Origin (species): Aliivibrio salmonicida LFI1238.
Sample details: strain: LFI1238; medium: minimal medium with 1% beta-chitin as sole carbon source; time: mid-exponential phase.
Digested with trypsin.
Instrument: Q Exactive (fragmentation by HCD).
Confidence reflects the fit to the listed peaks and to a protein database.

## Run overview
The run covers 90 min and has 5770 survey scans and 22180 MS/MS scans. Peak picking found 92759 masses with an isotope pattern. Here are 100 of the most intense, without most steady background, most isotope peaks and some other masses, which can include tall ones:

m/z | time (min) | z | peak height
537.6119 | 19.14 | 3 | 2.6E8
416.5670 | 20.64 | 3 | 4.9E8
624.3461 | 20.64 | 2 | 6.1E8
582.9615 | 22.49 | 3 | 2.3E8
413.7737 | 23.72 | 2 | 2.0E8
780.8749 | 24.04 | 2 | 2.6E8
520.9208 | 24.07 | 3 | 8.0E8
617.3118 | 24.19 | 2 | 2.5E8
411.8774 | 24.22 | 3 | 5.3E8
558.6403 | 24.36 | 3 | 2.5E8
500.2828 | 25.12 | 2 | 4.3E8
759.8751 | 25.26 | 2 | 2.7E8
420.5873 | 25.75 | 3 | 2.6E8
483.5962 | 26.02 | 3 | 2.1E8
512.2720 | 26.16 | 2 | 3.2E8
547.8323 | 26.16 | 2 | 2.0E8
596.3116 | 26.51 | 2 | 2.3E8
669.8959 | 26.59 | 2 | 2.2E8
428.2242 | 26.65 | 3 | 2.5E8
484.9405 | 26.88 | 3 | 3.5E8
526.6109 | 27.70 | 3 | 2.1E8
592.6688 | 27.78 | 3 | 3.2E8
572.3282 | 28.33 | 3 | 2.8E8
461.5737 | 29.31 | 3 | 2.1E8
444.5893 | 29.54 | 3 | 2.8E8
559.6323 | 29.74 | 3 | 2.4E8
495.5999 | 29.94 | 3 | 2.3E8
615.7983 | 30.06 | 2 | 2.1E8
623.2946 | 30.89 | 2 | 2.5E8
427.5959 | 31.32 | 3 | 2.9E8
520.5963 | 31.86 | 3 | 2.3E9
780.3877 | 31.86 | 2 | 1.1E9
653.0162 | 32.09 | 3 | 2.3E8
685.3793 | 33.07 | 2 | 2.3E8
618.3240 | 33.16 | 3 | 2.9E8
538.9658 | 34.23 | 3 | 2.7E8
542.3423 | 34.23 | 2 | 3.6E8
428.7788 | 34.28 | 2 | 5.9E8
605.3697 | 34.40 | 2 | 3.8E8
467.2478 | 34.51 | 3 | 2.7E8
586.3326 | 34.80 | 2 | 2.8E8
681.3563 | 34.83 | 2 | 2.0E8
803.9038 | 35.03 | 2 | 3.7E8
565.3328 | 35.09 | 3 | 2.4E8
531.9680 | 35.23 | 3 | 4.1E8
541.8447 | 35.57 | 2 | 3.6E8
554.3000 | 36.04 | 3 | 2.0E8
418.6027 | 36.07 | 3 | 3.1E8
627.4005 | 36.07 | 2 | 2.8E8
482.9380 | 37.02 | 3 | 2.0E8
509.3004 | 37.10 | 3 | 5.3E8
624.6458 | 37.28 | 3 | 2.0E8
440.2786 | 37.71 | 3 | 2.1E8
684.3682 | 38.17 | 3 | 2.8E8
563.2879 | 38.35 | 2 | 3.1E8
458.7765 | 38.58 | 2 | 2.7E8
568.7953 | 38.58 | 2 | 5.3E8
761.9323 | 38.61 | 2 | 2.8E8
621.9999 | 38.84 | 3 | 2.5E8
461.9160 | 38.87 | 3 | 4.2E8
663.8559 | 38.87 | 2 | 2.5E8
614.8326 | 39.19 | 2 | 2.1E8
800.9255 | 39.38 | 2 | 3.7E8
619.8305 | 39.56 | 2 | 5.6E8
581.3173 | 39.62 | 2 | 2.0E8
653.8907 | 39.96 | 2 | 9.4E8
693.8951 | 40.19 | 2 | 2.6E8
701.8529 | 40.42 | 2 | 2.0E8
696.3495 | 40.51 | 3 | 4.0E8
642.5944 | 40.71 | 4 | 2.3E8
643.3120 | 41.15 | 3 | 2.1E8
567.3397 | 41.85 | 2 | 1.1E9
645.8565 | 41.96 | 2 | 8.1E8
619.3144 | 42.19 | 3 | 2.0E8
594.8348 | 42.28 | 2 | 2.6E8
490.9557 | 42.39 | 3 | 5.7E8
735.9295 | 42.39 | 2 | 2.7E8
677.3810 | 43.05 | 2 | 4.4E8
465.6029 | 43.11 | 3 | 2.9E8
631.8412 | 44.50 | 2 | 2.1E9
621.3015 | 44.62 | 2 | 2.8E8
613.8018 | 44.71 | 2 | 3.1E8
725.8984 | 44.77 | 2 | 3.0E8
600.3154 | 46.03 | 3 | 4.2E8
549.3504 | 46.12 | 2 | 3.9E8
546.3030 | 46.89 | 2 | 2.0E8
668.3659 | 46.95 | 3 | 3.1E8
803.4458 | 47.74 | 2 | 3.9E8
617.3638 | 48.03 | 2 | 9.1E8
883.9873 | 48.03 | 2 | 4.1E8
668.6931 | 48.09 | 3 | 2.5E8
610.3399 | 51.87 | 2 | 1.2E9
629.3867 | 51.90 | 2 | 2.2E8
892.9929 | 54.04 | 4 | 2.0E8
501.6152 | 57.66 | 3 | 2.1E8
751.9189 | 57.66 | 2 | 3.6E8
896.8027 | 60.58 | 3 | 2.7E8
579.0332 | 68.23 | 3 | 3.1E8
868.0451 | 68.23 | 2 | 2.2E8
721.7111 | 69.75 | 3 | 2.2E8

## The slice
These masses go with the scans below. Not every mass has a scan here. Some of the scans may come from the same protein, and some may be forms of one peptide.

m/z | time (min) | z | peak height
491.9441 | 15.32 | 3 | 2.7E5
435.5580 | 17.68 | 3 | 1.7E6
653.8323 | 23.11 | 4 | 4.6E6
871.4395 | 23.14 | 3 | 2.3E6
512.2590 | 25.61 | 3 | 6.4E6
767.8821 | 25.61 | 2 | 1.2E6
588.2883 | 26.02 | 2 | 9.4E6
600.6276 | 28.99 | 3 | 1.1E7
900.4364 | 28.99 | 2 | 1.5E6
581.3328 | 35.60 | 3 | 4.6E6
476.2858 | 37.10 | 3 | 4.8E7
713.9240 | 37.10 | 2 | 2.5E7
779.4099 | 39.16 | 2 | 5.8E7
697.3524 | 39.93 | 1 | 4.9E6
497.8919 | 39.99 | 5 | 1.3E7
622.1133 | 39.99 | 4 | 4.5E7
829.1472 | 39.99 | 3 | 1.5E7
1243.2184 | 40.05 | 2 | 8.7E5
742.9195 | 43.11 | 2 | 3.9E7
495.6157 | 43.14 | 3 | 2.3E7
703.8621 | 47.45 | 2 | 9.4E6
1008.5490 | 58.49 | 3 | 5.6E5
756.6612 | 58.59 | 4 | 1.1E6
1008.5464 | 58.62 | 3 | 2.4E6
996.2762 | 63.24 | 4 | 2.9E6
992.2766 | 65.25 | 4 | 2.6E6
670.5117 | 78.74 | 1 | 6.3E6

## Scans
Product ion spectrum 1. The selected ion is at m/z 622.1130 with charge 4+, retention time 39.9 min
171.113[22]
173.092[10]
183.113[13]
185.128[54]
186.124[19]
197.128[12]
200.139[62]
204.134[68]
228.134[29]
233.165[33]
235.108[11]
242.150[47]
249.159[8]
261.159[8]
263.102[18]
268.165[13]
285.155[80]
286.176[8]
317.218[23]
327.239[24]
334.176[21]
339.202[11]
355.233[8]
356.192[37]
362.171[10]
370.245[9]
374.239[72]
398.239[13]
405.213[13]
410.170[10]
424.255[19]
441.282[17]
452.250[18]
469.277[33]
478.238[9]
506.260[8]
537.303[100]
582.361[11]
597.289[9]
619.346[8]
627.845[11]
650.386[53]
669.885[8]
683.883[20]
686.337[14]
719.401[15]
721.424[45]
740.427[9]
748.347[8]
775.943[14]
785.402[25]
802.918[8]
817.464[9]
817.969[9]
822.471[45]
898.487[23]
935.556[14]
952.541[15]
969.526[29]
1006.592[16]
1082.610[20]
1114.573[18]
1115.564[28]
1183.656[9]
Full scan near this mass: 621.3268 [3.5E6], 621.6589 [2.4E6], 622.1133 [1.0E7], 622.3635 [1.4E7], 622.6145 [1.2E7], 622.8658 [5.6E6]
Top hit: IAGINIPDHKHAVIALTAIYGIGK (99%)
Labelled peaks:
y5	537.303
internal GIN	285.155
y4	374.239
y2	204.134
internal IN-CO	200.139
b2	185.128
y6	650.386
b3	242.150
y8	822.471
y7	721.424
internal AGIN	356.192
b5	469.277
internal IN	228.134
a4	327.239
y3	317.218
internal GI	171.113
internal IYG	334.176
b13++	683.883
y2-H2O	186.124
b5-NH3	452.250
a5	441.282
y10	1006.592
y18++	952.541
b15++	775.943
y9	935.556
internal PDHKHA	686.337
internal ALT-H2O	268.165
internal GINI	398.239
internal AIYG	405.213
b6	582.361
internal TA	173.092
internal PDHK	478.238
b14++	740.427
internal ALT	286.176
b4	355.233

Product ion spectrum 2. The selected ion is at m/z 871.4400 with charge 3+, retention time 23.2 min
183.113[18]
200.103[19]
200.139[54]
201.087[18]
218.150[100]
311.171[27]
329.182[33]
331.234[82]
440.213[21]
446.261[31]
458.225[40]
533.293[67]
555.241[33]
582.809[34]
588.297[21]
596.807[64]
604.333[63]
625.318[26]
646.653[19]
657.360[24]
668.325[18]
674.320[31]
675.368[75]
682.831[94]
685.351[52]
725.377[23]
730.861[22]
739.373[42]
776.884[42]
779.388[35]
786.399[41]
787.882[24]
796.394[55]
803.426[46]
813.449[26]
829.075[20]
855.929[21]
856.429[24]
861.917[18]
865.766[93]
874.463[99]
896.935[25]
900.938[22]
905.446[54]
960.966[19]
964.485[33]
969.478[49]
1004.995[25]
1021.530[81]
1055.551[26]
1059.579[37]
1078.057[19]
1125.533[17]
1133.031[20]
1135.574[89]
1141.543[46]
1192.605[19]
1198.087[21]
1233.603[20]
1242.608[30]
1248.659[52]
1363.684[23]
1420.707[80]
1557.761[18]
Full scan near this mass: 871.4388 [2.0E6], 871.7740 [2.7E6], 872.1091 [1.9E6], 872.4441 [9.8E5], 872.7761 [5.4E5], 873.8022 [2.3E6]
Top hit: KAEENIKNQHGDINFAQAASDLAK (99%)
Labelled peaks:
y2	218.150
y9	874.463
b12++	682.831
parent-NH3+++	865.766
y11	1135.574
y3	331.234
y10	1021.530
y14	1420.707
y7	675.368
y5	533.293
b10++	596.807
y6	604.333
b14++	796.394
b16++	905.446
b2	200.139
b6	685.351
y12	1248.659
b17++	969.478
b21++	1141.543
y8	803.426
b13++	739.373
y8-NH3	786.399
b4	458.225
y15++	779.388
y18++	964.485
b3	329.182
b5-NH3	555.241
b12-NH3++	674.320
y4	446.261
y23++	1242.608
b3-H2O	311.171
b11++	625.318
b9	1055.551
b7	813.449
b18++	1004.995
b16-NH3++	896.935
y7-H2O	657.360
b14-NH3++	787.882
y13	1363.684
b13-NH3++	730.861
b10-NH3++	588.297
b22++	1198.087
b4-H2O	440.213
b21-NH3++	1133.031
b23++	1233.603
b10	1192.605
b17-NH3++	960.966
internal AQ	200.103
y20++	1078.057
y15	1557.761
internal AE	201.087
b6-NH3	668.325
b2-NH3	183.113

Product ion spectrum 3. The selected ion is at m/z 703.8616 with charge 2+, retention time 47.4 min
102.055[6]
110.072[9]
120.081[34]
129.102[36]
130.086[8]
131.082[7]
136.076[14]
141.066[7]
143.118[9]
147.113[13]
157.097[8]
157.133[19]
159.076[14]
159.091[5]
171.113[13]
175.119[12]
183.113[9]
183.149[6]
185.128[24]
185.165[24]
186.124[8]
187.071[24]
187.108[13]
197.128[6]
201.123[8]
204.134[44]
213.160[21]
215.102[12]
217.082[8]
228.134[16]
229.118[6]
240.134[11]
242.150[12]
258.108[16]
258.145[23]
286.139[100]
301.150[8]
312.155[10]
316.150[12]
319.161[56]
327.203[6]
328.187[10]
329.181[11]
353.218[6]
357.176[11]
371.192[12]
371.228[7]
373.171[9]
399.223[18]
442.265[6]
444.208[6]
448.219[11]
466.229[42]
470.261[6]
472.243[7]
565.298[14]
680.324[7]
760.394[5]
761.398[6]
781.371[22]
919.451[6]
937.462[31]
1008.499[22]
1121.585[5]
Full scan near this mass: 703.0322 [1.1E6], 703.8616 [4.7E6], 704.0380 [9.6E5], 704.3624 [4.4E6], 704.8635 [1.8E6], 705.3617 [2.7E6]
Top hit: [Acetyl]-KISM[Oxidation]IAAMANNGK (30%) / [Acetyl]-KISMIAAM[Oxidation]ANNGK (20%) / VVEAYGEEALAQK (15%) / none of these (35%)
Labelled peaks, taking the likeliest candidate:
y2	204.134
y1-H2O	129.102
y2-NH3	187.108
b1	171.113
y1	147.113
a1	143.118
y3-NH3	301.150
y2-H2O	186.124
y1-NH3	130.086
b3	371.228
b3-H2O	353.218

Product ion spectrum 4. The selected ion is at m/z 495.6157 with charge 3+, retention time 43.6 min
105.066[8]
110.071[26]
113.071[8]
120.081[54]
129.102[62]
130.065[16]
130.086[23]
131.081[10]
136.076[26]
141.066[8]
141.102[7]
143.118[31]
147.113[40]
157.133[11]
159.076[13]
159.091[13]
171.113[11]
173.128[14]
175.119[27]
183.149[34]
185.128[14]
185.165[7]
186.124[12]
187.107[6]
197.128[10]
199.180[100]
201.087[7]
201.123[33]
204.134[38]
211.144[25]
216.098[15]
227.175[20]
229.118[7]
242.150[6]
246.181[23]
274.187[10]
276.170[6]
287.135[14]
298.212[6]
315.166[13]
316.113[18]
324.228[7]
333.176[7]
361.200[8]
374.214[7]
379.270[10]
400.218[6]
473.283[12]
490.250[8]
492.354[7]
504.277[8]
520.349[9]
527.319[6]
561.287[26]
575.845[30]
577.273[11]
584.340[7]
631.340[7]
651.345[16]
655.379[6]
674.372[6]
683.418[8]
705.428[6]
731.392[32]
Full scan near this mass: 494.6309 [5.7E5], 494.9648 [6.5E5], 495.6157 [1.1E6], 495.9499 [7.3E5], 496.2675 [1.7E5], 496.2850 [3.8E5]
Top hit: SQAILAAVGIAEDVK (99%)
Labelled peaks:
y1-H2O	129.102
y1	147.113
y7	731.392
y5	561.287
y2	246.181
y1-NH3	130.086
b2	216.098
b3	287.135
y4	490.250
b6	584.340
y6	674.372
b4	400.218
b7	655.379

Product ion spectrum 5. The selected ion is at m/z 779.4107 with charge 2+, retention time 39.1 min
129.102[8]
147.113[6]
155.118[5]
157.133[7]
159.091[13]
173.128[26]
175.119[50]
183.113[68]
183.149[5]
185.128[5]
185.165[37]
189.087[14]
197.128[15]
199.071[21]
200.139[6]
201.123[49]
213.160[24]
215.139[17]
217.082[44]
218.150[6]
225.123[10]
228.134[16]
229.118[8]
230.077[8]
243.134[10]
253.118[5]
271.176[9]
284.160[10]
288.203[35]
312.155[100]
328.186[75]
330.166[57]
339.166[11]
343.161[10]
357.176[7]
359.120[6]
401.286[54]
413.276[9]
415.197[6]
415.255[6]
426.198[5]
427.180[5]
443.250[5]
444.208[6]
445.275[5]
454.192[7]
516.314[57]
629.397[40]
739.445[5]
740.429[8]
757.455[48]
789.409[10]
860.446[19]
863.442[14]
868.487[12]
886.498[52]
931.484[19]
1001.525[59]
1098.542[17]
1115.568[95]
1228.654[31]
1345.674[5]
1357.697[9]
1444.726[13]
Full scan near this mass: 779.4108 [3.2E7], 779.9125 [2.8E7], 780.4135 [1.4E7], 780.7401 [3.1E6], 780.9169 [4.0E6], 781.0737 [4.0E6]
Top hit: ISELNDEQIDILR (99%)
Labelled peaks:
b3-H2O	312.155
y9	1115.568
b2-H2O	183.113
y8	1001.525
b3	330.166
y4	516.314
y3	401.286
y7	886.498
y1	175.119
b2	201.123
y6	757.455
internal SE	217.082
y5	629.397
y2	288.203
y10	1228.654
a2	173.128
internal SE-H2O	199.071
internal EL-CO	215.139
y9-NH3	1098.542
internal LN	228.134
internal SE-CO	189.087
y12	1444.726
y7-H2O	868.487
internal ELN-H2O	339.166
internal LND	343.161
internal EL	243.134
internal EL-H2O	225.123
y11	1357.697
y2-NH3	271.176
y6-NH3	740.429
internal ND	230.077
internal ID	229.118
internal ELN	357.176
internal SELN	444.208
internal LN-CO	200.139
a4	415.255
internal NDE	359.120
b4	443.250
y6-H2O	739.445

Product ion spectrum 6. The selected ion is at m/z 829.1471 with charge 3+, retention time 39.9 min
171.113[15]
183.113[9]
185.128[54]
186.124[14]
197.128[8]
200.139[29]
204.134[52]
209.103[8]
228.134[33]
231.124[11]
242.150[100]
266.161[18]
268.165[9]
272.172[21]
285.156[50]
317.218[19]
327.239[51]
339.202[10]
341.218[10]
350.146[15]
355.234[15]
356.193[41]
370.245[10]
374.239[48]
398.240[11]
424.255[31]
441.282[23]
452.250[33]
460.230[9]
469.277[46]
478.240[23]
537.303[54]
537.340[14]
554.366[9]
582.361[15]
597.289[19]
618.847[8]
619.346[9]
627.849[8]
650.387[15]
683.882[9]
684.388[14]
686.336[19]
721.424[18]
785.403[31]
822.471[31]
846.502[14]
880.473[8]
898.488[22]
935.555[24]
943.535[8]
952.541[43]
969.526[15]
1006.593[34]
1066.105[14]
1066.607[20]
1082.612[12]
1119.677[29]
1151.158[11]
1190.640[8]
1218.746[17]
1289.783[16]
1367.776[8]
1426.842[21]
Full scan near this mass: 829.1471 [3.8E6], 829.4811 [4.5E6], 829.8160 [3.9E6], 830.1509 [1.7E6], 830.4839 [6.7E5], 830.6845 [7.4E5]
Same neutral mass as scan 1, at another charge and at about the same time. Recurring here: that scan's y4, y5, y6, y7, y8, y9, y10 and y18++.
Top hit: IAGINIPDHKHAVIALTAIYGIGK (99%)
Labelled peaks:
b3	242.150
b2	185.128
y5	537.303
y2	204.134
a4	327.239
internal GIN	285.156
y4	374.239
b5	469.277
y18++	952.541
internal AGIN	356.193
y10	1006.593
b5-NH3	452.250
internal IN	228.134
y8	822.471
internal IN-CO	200.139
y11	1119.677
y9	935.555
internal PDHK	478.240
a5	441.282
y14	1426.842
y20++ M+1	1066.607
y3	317.218
internal PDHKHA	686.336
y7	721.424
internal HK	266.161
y12	1218.746
y13	1289.783
y6	650.387
b4	355.234
b6	582.361
internal GI	171.113
internal PDH	350.146
y16++	846.502
b13++ M+1	684.388
y2-H2O	186.124
y20++	1066.105
internal GINI	398.240
y22++	1151.158
internal INI	341.218
b13++	683.882
a6	554.366
internal HA	209.103
y18-H2O++	943.535

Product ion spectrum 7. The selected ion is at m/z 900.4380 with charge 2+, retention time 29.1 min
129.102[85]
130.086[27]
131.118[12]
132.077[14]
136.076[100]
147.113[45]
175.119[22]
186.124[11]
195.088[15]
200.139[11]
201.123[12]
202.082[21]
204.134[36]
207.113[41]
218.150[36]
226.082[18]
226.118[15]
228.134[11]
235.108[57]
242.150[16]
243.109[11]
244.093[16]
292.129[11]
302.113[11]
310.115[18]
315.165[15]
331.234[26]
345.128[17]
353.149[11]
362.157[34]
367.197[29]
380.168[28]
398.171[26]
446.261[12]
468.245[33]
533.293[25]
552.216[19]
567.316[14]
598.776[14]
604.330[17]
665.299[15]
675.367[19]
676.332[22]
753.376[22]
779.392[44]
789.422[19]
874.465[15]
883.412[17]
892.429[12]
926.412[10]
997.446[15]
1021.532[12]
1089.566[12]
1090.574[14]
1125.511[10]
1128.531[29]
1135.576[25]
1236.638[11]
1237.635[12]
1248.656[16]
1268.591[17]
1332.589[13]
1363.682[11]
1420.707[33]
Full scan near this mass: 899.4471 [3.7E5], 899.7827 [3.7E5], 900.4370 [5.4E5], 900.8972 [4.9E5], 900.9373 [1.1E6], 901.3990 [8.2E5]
Against scan 2, the neutral mass is about 812.44 Da lighter. The peaks in common include scan 2's y7, y9, y10, y11, y12, y13, y14 and y15++. Shifted by that mass, divided by the ion's charge: that scan's b9 to 243.109 (b2 here), b10 to 380.168 (b3 here), b18++ to 598.776 (b11++ here).
Top hit: NQHGDINFAQAASDLAK (99%)
Labelled peaks:
y1-H2O	129.102
y1	147.113
y15++	779.392
y2	218.150
b3-H2O	362.157
y14	1420.707
b3	380.168
y1-NH3	130.086
y3	331.234
y5	533.293
y11	1135.576
b5	552.216
y7	675.367
internal HGD	310.115
b2-NH3	226.082
y6	604.330
y12	1248.656
b9	997.446
b6	665.299
y9	874.465
b11++	598.776
y2-NH3	201.123
y10	1021.532
y4	446.261
y13	1363.682
y2-H2O	200.139
b2	243.109
b10	1125.511
b8	926.412

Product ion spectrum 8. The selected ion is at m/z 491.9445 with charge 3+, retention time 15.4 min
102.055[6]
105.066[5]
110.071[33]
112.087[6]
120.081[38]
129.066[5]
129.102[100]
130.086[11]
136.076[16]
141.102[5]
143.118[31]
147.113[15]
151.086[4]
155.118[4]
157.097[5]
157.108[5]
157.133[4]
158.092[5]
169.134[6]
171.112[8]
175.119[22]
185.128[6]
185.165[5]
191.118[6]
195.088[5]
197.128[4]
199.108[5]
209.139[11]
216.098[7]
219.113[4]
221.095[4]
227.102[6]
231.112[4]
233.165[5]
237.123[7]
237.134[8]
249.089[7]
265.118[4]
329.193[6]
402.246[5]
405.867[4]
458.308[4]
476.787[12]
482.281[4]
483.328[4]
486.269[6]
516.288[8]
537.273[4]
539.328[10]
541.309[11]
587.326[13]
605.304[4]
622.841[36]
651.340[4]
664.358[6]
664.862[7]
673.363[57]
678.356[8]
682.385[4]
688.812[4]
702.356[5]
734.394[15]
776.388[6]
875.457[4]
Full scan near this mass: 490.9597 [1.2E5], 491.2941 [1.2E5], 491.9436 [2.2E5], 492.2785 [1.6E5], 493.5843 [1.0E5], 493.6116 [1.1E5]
Top hit: KTYESIGRPLPGR (99%)
Labelled peaks:
y12++	673.363
y11++	622.841
y1	175.119
imm(Y)	136.076
y9++	476.787
y10++	541.309
y5	539.328
y12-H2O++ M+1	664.862
imm(E)	102.055
y3	329.193
imm(R-NH3)	112.087
y12-H2O++	664.358
parent-NH3+++	486.269
y1-H2O	157.108
y1-NH3	158.092

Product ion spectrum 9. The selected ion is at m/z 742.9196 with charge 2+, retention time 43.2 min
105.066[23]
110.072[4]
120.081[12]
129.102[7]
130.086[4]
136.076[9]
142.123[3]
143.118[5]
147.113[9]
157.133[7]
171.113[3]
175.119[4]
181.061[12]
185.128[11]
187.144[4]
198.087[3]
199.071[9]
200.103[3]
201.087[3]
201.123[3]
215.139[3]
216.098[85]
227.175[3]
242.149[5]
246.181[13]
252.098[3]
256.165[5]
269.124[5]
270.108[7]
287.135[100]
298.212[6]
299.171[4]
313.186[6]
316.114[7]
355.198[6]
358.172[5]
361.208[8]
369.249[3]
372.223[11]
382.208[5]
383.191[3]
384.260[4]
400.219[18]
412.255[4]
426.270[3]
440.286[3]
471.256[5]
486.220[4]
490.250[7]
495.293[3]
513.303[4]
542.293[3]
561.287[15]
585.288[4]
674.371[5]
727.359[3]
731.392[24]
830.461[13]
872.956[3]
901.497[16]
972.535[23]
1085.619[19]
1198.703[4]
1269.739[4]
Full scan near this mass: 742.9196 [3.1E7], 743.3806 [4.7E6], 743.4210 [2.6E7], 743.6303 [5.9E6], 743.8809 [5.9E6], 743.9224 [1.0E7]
The same neutral mass as scan 4, in a different charge state and at about the same time. Recurring here: scan 4's b3, b4, y1, y2, y4, y5, y6 and y7.
Top hit: SQAILAAVGIAEDVK (99%)
Labelled peaks:
b3	287.135
b2	216.098
y7	731.392
y10	972.535
y11	1085.619
b4	400.219
y9	901.497
y5	561.287
y8	830.461
y2	246.181
internal AI	185.128
a4	372.223
y1	147.113
b2-NH3	199.071
y3	361.208
internal AED	316.114
y1-H2O	129.102
y4	490.250
b3-NH3	270.108
internal AI-CO	157.133
internal AIL	298.212
internal QAI	313.186
y6	674.371
b3-H2O	269.124
internal AV-CO	143.118
internal LAA	256.165
b4-H2O	382.208
internal AAV	242.149
y12	1198.703
y13	1269.739
y1-NH3	130.086
internal AAVG	299.171
b5	513.303
internal QAIL	426.270
internal AV	171.113
b5-H2O	495.293
internal IL	227.175
internal AE	201.087
internal QA	200.103
internal AILA	369.249
b4-NH3	383.191
b2-H2O	198.087

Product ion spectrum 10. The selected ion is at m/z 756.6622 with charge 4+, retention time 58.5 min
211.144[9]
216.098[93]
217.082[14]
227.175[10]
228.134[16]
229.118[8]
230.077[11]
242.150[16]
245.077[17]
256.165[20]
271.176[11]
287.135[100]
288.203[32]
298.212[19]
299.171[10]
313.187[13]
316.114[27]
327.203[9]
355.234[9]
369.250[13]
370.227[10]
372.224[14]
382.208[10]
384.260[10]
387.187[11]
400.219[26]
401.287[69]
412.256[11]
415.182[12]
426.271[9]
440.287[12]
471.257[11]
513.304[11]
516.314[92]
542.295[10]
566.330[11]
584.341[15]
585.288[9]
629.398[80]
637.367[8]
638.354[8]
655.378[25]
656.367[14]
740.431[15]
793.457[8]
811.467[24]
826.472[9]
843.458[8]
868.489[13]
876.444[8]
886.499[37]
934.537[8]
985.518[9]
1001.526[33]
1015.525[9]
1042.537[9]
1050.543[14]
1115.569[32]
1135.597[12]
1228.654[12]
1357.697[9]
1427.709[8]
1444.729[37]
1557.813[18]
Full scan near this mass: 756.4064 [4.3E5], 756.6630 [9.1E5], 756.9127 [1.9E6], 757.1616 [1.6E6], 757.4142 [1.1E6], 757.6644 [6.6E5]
Relative to scan 5, this peptide measures about 1465.81 Da heavier. Recurring here: that scan's y4, y5, y7, y8, y9, y10, y11 and y12.
Top hit: SQAILAAVGIAEDVKISELNDEQIDILR (99%)
Labelled peaks:
b3	287.135
b2	216.098
y4	516.314
y5	629.398
y3	401.287
y12	1444.729
y7	886.499
y8	1001.526
y9	1115.569
y2	288.203
internal AED	316.114
b4	400.219
b7	655.378
b9	811.467
internal LAA	256.165
internal AIL	298.212
y13	1557.813
internal ED	245.077
internal LN	228.134
internal QI	242.150
y6-NH3	740.431
b6	584.341
y18++	1050.543
a4	372.224
internal SE	217.082
internal QAI	313.187
internal AILA	369.250
y7-H2O	868.489
y20++	1135.597
y10	1228.654
internal AEDV	415.182
b6-H2O	566.330
b5	513.304
internal ND	230.077
y2-NH3	271.176
y6-H2O++	370.227
y3-NH3	384.260
b4-H2O	382.208
internal AAVG	299.171
internal IL	227.175
internal QAIL	426.271
y11	1357.697
internal LAAV	355.234
y12-NH3	1427.709
b7-H2O	637.367
b9-H2O	793.457
y14++	843.458
b7-NH3	638.354
internal ID	229.118

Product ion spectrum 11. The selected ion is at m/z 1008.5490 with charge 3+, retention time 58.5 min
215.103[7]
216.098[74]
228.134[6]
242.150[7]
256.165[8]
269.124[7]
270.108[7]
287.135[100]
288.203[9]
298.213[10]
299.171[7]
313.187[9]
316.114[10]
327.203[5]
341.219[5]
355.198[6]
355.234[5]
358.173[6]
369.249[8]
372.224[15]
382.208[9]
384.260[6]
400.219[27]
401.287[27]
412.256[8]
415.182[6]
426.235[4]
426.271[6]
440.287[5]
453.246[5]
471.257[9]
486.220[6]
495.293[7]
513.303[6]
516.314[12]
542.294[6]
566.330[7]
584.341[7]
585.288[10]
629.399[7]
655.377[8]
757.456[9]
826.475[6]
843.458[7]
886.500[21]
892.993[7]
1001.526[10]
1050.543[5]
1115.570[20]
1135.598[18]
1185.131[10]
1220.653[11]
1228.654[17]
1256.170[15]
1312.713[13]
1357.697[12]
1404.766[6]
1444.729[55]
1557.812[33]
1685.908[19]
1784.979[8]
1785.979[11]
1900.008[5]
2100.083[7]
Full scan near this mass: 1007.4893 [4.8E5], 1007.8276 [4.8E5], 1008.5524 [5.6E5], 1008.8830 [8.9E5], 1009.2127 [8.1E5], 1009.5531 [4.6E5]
Same neutral mass as scan 10, in a different charge state and at about the same time. Recurring here: that scan's y9, y10, y11, y12, y13, y14++, y18++ and y20++.
Top hit: SQAILAAVGIAEDVKISELNDEQIDILR (99%)
Labelled peaks:
b3	287.135
b2	216.098
y12	1444.729
y13	1557.812
b4	400.219
y3	401.287
y7	886.500
y9	1115.570
y14	1685.908
y20++	1135.598
y10	1228.654
a4	372.224
y23++	1256.170
y24++	1312.713
y4	516.314
y11	1357.697
y22++	1220.653
y15 M+1	1785.979
internal AED	316.114
y21++	1185.131
internal AIL	298.213
y8	1001.526
y2	288.203
b4-H2O	382.208
y6	757.456
internal QAI	313.187
b7	655.377
y15	1784.979
internal LAA	256.165
internal AILA	369.249
b6-H2O	566.330
y14++	843.458
b6	584.341
internal AAVG	299.171
b3-H2O	269.124
b3-NH3	270.108
b5-H2O	495.293
y18	2100.083
y5	629.399
y15++	892.993
internal DV	215.103
internal QI	242.150
internal QAIL	426.271
b5	513.303
internal AEDV	415.182
internal LN	228.134
internal DEQI	486.220
y3-NH3	384.260
y26++	1404.766
y18++	1050.543
y16	1900.008
internal LAAV	355.234
internal AVGI	341.219

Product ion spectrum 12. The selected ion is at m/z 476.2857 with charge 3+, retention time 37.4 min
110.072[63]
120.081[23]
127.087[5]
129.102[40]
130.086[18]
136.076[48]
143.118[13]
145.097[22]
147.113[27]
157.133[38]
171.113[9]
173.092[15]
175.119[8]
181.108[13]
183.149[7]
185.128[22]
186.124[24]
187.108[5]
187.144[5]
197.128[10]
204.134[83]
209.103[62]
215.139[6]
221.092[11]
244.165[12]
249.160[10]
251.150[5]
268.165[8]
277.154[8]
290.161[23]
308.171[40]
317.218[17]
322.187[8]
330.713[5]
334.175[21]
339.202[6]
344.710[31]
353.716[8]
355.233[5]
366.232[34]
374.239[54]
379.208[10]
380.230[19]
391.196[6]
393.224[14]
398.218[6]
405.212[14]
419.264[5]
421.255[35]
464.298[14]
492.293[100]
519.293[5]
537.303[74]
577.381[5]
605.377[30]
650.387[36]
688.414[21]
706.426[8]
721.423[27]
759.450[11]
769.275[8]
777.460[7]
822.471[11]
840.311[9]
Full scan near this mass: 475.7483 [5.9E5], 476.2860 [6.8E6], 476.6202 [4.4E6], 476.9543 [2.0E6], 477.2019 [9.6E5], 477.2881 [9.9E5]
Compared with scan 6, this peptide measures about 1058.58 Da lighter. Shared peaks include that scan's y2, y3, y4, y5, y6, y7 and y8.
Top hit: HAVIALTAIYGIGK (99%)
Labelled peaks:
b5	492.293
y2	204.134
y5	537.303
imm(H)	110.072
b2	209.103
y4	374.239
imm(Y)	136.076
y1-H2O	129.102
b3	308.171
internal IA-CO	157.133
y6	650.387
b4	421.255
b7-H2O++	344.710
b6	605.377
y7	721.423
y1	147.113
y2-H2O	186.124
b3-H2O	290.161
internal TA-CO	145.097
internal IA	185.128
b7-H2O	688.414
internal IYG	334.175
b8-H2O++	380.230
y1-NH3	130.086
y3	317.218
internal TA	173.092
internal AIYG	405.212
a5	464.298
internal AV-CO	143.118
a2	181.108
y8	822.471
internal YG	221.092
b8-H2O	759.450
internal IY-CO	249.160
internal LT-H2O	197.128
internal AV	171.113
b7++	353.716
internal IY	277.154
b7	706.426
b8	777.460
internal LT	215.139
internal YGIG	391.196
y2-NH3	187.108
a6	577.381
internal LT-CO	187.144
internal AVIA	355.233

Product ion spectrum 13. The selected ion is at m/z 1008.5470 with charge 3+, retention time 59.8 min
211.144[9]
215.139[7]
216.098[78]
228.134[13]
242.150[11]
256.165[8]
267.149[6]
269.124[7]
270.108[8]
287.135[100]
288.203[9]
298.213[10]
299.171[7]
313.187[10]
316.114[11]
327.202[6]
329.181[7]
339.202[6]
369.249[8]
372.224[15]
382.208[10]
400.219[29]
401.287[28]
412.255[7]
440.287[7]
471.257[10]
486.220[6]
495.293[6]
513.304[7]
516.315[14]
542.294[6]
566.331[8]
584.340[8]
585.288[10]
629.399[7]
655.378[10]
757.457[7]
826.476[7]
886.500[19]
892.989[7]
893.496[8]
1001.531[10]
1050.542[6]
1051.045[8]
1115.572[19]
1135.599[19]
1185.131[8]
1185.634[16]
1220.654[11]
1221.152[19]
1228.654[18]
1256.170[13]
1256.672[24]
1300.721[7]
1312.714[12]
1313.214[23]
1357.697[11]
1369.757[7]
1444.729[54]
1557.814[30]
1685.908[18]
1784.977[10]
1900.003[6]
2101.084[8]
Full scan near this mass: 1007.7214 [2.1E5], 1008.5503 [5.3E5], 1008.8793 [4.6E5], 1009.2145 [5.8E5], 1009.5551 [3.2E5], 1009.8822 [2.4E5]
The same neutral mass as scan 10, at another charge. Recurring here: that scan's y8, y9, y10, y11, y12, y13, y18++ and y20++.
Top hit: SQAILAAVGIAEDVKISELNDEQIDILR (99%)
Labelled peaks:
b3	287.135
b2	216.098
y12	1444.729
y13	1557.814
b4	400.219
y3	401.287
y23++ M+1	1256.672
y24++ M+1	1313.214
y7	886.500
y9	1115.572
y22++ M+1	1221.152
y20++	1135.599
y10	1228.654
y14	1685.908
y21++ M+1	1185.634
a4	372.224
y4	516.315
internal LN	228.134
y23++	1256.170
y24++	1312.714
internal AED	316.114
y11	1357.697
y22++	1220.654
internal QI	242.150
internal QAI	313.187
internal AIL	298.213
y8	1001.531
b7	655.378
b4-H2O	382.208
y15	1784.977
y2	288.203
y18++ M+1	1051.045
y15++ M+1	893.496
b6-H2O	566.331
internal LAA	256.165
internal AILA	369.249
y21++	1185.131
b6	584.340
b3-NH3	270.108
y6	757.457
b5	513.304
b3-H2O	269.124
y15++	892.989
internal AAVG	299.171
y5	629.399
b5-H2O	495.293
y16	1900.003
internal DEQI	486.220
y18++	1050.542

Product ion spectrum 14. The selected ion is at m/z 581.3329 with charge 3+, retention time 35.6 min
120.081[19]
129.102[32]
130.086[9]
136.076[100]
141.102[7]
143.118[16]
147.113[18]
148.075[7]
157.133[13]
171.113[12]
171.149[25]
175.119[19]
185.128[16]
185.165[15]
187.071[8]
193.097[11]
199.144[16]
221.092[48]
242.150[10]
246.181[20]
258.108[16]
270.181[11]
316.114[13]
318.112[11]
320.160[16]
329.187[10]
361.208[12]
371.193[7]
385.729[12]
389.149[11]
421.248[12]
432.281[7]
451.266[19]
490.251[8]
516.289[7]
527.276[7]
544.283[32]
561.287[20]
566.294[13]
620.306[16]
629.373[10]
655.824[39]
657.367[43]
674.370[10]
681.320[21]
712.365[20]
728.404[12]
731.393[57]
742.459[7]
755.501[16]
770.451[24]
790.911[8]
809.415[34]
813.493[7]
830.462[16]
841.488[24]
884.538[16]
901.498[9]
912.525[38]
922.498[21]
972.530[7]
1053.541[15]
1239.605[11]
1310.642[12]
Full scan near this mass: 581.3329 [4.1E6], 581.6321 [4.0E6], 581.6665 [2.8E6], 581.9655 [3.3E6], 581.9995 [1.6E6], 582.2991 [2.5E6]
Compared with scan 4, the neutral mass is about 257.15 Da heavier. Shared peaks include that scan's y1, y2, y4, y5, y6 and y7. Shifted by that mass: that scan's b3 to 544.283 (b5 here), b4 to 657.367 (b6 here), b6 to 841.488 (b8 here), b7 to 912.525 (b9 here).
Top hit: TRSQAILAAVGIAEDVK (99%)
Labelled peaks:
y7	731.393
b6	657.367
b9	912.525
y1-H2O	129.102
b5	544.283
b8	841.488
b7	770.451
y2	246.181
y5	561.287
y1	147.113
y8	830.462
internal AED	316.114
b7++	385.729
b8++	421.248
y3	361.208
internal VGI	270.181
a6	629.373
internal AAV	242.150
y6	674.370
b6++	329.187
y1-NH3	130.086
y9	901.498
y4	490.251
a7	742.459
y10	972.530
internal GIAE	371.193
a5	516.289
a8	813.493
Another precursor seems to contribute: YGVIAGEMIKDDLYR, 3+, precursor 581.63. Ions: y1 175.119, b2 221.092, b3 320.160, y3 451.266, y4 566.294, y5 681.320, y6 809.415, y7 922.498, y8 1053.541, y10 1239.605, y11 1310.642

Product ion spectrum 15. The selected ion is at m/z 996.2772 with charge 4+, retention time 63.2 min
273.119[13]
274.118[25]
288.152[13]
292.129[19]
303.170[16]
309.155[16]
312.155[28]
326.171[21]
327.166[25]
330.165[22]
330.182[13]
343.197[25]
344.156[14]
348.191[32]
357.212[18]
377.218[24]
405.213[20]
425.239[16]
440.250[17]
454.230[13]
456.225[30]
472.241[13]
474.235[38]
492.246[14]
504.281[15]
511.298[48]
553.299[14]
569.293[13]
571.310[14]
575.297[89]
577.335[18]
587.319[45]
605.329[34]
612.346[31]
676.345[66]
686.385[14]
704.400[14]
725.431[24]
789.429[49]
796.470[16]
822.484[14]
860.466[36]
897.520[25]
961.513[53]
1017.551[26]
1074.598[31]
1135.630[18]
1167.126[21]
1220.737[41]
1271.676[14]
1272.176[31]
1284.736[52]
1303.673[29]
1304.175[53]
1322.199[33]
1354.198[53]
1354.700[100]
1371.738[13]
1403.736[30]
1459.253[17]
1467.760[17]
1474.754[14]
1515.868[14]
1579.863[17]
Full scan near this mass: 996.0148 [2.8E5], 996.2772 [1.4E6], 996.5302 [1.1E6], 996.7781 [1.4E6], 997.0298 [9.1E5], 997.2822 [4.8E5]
Top hit: SLFSGLVETIQVTGSEGELGIFHGHTPLLTAITPGM[Oxidation]VR at M+1 (85%) / none of these (15%)
Labelled peaks:
y26++ M+1	1354.700
y5	575.297
y6	676.345
y9	961.513
y26++	1354.198
y25++ M+1	1304.175
y12	1284.736
y7	789.429
y5-CH4SO	511.298
b6-H2O	587.319
y12-CH4SO	1220.737
b5-H2O	474.235
y8	860.466
b6	605.329
y26-CH4SO++	1322.199
b3	348.191
y6-CH4SO	612.346
y25-CH4SO++ M+1	1272.176
y10	1074.598
y27++	1403.736
y25++	1303.673
y19++	1017.551
internal FSG-H2O	274.118
internal TIQ	343.197
y9-CH4SO	897.520
y7-CH4SO	725.431
y6-NH3++	330.165
y22++	1167.126
internal LFSG	405.213
internal FSG	292.129
a6	577.335
internal SGLV	357.212
y28-NH3++	1459.253
y15	1579.863
y28++	1467.760
y8-CH4SO	796.470
y25-CH4SO++	1271.676
b5	492.246
b7-H2O	686.385
y15-CH4SO	1515.868
b7	704.400
internal ETIQ	472.241
y5++	288.152
y27-CH4SO++	1371.738
b3-H2O	330.182

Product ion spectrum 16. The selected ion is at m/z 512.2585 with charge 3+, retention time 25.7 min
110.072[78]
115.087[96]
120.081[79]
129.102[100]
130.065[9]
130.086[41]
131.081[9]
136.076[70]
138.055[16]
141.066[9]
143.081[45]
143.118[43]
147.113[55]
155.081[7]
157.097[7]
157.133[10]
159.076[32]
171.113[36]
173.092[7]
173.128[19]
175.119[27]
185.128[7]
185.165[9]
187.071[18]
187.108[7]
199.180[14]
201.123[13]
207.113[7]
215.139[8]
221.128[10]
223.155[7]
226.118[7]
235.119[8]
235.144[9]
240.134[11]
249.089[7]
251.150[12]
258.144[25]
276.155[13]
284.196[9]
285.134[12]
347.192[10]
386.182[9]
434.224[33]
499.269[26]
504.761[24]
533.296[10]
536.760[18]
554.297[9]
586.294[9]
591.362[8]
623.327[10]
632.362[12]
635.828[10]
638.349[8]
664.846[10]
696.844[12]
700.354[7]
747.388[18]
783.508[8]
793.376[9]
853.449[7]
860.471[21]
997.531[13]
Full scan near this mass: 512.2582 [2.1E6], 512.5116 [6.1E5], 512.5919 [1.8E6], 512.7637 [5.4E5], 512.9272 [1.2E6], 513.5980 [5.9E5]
Top hit: AAM[Oxidation]TFHLDVVSAEK (99%)
Labelled peaks:
y1-H2O	129.102
a2	115.087
imm(F)	120.081
imm(H)	110.072
y1	147.113
b2	143.081
y1-NH3	130.086
y4	434.224
internal SA	159.076
y9++	499.269
y2-H2O	258.144
y8	860.471
y7	747.388
y9	997.531
y2	276.155
y6	632.362
internal HL	251.150
internal FH	285.134
y12++	696.844
y5	533.296
y12-CH4SO++	664.846
y11++	623.327
y3	347.192
internal SA-H2O	141.066
internal SA-CO	131.081
internal TFH	386.182
internal M[Oxidation]T	249.089
internal HL-CO	223.155
internal VS	187.108
b3-CH4SO	226.118

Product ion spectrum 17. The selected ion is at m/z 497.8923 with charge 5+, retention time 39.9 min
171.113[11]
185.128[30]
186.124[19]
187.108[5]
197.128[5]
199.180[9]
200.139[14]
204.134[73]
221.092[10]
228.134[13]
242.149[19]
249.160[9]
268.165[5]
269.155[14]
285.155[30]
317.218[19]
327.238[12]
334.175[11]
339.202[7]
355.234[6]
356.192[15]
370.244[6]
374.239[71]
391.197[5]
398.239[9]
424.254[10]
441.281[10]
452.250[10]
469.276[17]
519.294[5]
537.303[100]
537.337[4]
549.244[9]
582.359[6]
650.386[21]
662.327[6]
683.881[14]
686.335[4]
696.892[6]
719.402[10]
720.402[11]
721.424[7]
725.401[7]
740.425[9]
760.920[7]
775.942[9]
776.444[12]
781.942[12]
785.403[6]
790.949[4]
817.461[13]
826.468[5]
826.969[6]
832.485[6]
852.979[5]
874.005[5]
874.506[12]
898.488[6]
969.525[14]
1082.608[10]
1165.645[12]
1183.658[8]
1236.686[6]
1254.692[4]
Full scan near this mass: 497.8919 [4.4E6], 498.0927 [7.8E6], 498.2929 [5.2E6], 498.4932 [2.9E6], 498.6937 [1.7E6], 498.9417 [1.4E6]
Same neutral mass as scan 1, at another charge and at about the same time. The peaks in common include that scan's b14++, b15++, y2, y3, y4, y5, y6 and y7.
Top hit: IAGINIPDHKHAVIALTAIYGIGK (99%)
Labelled peaks:
y5	537.303
y2	204.134
y4	374.239
b2	185.128
internal GIN	285.155
y6	650.386
b3	242.149
y2-H2O	186.124
y3	317.218
b5	469.276
internal AGIN	356.192
internal IN-CO	200.139
b13++	683.881
y5++	269.155
internal IN	228.134
a4	327.238
b15++ M+1	776.444
internal GI	171.113
internal IYG	334.175
a5	441.281
internal YG	221.092
b5-NH3	452.250
b15++	775.942
internal GINI	398.239
b14++	740.425
y7	721.424
b4	355.234
b6	582.359
b16++	832.485
b17-H2O++	874.005
internal YGIG	391.197
y2-NH3	187.108
internal PDHKHA	686.335

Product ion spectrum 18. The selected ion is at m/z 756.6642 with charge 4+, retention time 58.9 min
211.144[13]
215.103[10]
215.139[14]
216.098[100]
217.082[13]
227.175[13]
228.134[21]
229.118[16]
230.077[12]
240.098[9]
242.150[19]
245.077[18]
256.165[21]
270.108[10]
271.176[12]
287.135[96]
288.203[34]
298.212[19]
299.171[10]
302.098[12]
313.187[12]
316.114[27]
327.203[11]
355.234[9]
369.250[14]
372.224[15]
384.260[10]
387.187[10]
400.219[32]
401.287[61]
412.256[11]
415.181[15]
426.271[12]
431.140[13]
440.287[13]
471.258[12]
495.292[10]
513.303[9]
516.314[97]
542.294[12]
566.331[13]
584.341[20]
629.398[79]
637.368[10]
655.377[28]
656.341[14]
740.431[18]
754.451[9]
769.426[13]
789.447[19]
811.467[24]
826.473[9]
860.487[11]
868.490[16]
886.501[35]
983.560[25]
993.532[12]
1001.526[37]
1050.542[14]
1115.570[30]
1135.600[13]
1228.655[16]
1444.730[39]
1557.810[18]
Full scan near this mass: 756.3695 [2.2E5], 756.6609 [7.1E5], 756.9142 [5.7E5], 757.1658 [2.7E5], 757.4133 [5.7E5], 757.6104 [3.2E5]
The same neutral mass as scan 11, at another charge and at about the same time. Shared peaks include that scan's y7, y8, y9, y10, y12, y13, y18++ and y20++.
Top hit: SQAILAAVGIAEDVKISELNDEQIDILR (99%)
Labelled peaks:
b2	216.098
y4	516.314
b3	287.135
y5	629.398
y3	401.287
y12	1444.730
y8	1001.526
y7	886.501
y2	288.203
b4	400.219
y9	1115.570
b7	655.377
internal AED	316.114
b9	811.467
internal LAA	256.165
internal LN	228.134
b6	584.341
internal QI	242.150
internal AIL	298.212
y13	1557.810
internal ED	245.077
y6-NH3	740.431
internal ID	229.118
y7-H2O	868.490
y10	1228.655
internal AEDV	415.181
a4	372.224
y18++	1050.542
internal AILA	369.250
internal SE	217.082
y20++	1135.600
b6-H2O	566.331
internal IL	227.175
internal QAI	313.187
internal QAIL	426.271
y2-NH3	271.176
internal ND	230.077
internal AAVG	299.171
internal DV	215.103
b7-H2O	637.368
y3-NH3	384.260
b5-H2O	495.292
b3-NH3	270.108
b8	754.451
internal LAAV	355.234
b5	513.303

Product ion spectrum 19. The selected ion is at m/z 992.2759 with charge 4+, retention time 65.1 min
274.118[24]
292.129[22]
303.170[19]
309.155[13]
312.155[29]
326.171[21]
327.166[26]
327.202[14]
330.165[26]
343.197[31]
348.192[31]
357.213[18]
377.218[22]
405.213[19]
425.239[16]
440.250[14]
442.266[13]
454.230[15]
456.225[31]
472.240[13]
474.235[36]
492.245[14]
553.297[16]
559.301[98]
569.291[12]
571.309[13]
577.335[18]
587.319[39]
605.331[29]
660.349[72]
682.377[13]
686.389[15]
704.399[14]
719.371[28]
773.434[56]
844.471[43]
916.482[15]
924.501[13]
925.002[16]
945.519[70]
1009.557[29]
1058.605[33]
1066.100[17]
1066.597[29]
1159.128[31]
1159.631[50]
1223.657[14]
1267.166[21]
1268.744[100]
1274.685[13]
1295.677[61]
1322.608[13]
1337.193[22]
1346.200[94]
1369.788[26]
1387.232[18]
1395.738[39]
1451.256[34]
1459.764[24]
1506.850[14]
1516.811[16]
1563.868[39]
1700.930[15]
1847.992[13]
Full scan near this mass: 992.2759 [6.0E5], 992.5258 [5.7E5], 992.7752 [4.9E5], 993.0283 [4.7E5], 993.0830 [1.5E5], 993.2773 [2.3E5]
Top hit: SLFSGLVETIQVTGSEGELGIFHGHTPLLTAITPGMVR at M+1 (98%)
Labelled peaks:
y12	1268.744
y5	559.301
y26++	1346.200
y6	660.349
y9	945.519
y25++	1295.677
y7	773.434
y22++ M+1	1159.631
y8	844.471
y27++	1395.738
y15	1563.868
b6-H2O	587.319
b5-H2O	474.235
y28-NH3++	1451.256
y10	1058.605
b3	348.192
y22++	1159.128
internal TIQ	343.197
internal VET-H2O	312.155
b6	605.331
y20++ M+1	1066.597
y19++	1009.557
y13	1369.788
internal VET	330.165
internal FSG-H2O	274.118
y28++	1459.764
internal FSG	292.129
y26-H2O++	1337.193
y24++	1267.166
internal LFSG	405.213
internal SGLV	357.213
y27-NH3++	1387.232
a6	577.335
y20++	1066.100
y17++ M+1	925.002
b9-H2O	916.482
b7-H2O	686.389
y16	1700.930
y14	1506.850
y23++	1223.657
b5	492.245
b7	704.399
internal ETIQ	472.240
internal TIQV	442.266
y17++	924.501
y17	1847.992

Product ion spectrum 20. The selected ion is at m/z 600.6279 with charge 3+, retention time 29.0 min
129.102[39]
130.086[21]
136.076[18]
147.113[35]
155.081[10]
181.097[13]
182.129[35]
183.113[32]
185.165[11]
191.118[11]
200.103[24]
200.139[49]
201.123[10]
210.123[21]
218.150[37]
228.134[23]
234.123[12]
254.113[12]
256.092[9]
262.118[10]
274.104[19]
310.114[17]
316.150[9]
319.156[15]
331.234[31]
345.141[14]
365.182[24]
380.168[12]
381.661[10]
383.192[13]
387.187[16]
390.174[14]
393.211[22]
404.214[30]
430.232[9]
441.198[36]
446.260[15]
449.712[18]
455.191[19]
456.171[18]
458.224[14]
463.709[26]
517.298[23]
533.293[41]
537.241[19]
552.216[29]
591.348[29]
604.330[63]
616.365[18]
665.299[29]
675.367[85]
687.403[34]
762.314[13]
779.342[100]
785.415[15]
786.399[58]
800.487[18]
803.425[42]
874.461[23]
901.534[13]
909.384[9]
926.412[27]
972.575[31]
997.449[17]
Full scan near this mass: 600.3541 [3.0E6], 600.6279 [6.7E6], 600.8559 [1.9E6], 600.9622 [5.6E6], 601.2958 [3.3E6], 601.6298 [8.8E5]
The same neutral mass as scan 7, in a different charge state and at about the same time. Recurring here: that scan's y1, y2, y3, y4, y5, y6, y7 and y9.
Top hit: NQHGDINFAQAASDLAK (99%)
Labelled peaks:
b7	779.342
y7	675.367
y6	604.330
y8-NH3	786.399
y2-H2O	200.139
y8	803.425
y5	533.293
y1-H2O	129.102
y2	218.150
y1	147.113
y3	331.234
b5	552.216
b6	665.299
b8	926.412
b8++	463.709
internal AQ	200.103
y9	874.461
y8-H2O++	393.211
y1-NH3	130.086
b8-NH3++	455.191
internal ASD	274.104
internal HGD	310.114
b9	997.449
internal ASDL	387.187
y8-H2O	785.415
y4	446.260
b7++	390.174
internal AASD	345.141
b7-NH3	762.314
b3	380.168
internal NF-CO	234.123
y2-NH3	201.123
b7-NH3++	381.661
internal NF	262.118
internal SDL	316.150
b8-NH3	909.384
internal ASD-H2O	256.092
Another precursor seems to contribute: QVATLAVIGAEK, 2+, precursor 600.35. Ions: b2 228.134, y4 404.214, y5 517.298, y6 616.365, y7 687.403, y8 800.487, y9 901.534, y10 972.575

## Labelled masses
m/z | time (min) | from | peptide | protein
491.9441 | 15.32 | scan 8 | KTYESIGRPLPGR | folA
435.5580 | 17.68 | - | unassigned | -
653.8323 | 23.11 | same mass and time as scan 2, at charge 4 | KAEENIKNQHGDINFAQAASDLAK | atpC
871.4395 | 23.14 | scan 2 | KAEENIKNQHGDINFAQAASDLAK | atpC
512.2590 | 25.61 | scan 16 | AAM[Oxidation]TFHLDVVSAEK | atpC
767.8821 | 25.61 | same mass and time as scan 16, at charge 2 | AAM[Oxidation]TFHLDVVSAEK | atpC
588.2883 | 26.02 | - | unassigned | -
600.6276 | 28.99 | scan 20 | NQHGDINFAQAASDLAK | atpC
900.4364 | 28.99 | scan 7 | NQHGDINFAQAASDLAK | atpC
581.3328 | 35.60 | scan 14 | TRSQAILAAVGIAEDVK | rpsM
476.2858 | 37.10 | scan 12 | HAVIALTAIYGIGK | rpsM
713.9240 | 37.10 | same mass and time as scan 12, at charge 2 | HAVIALTAIYGIGK | rpsM
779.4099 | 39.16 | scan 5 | ISELNDEQIDILR | rpsM
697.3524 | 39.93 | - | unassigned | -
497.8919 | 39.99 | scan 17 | IAGINIPDHKHAVIALTAIYGIGK | rpsM
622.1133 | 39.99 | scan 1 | IAGINIPDHKHAVIALTAIYGIGK | rpsM
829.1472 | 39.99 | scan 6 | IAGINIPDHKHAVIALTAIYGIGK | rpsM
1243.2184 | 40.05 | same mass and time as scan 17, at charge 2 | IAGINIPDHKHAVIALTAIYGIGK | rpsM
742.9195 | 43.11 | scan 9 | SQAILAAVGIAEDVK | rpsM
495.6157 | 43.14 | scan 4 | SQAILAAVGIAEDVK | rpsM
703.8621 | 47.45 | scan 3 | [Acetyl]-KISM[Oxidation]IAAMANNGK (only a guess) | folA, if the peptide is right
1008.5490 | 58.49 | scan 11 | SQAILAAVGIAEDVKISELNDEQIDILR | rpsM
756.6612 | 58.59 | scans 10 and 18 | SQAILAAVGIAEDVKISELNDEQIDILR | rpsM
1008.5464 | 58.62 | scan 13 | SQAILAAVGIAEDVKISELNDEQIDILR | rpsM
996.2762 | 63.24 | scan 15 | SLFSGLVETIQVTGSEGELGIFHGHTPLLTAITPGM[Oxidation]VR at M+1 | atpC
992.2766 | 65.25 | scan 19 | SLFSGLVETIQVTGSEGELGIFHGHTPLLTAITPGMVR at M+1 | atpC
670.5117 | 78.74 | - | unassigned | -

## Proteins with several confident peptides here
- Scans 1, 4, 5, 6, 9, 10, 11, 12, 13, 14, 17 and 18: 6 peptides of Small ribosomal subunit protein uS13 (rpsM, B6EPU6). These scans cover residues 4-57 of its 118 residues.
- Scans 2, 7, 15, 16, 19 and 20: 4 peptides of ATP synthase epsilon chain (atpC, B6EHG3). These scans cover residues 2-53 and 102-125 of its 140 residues.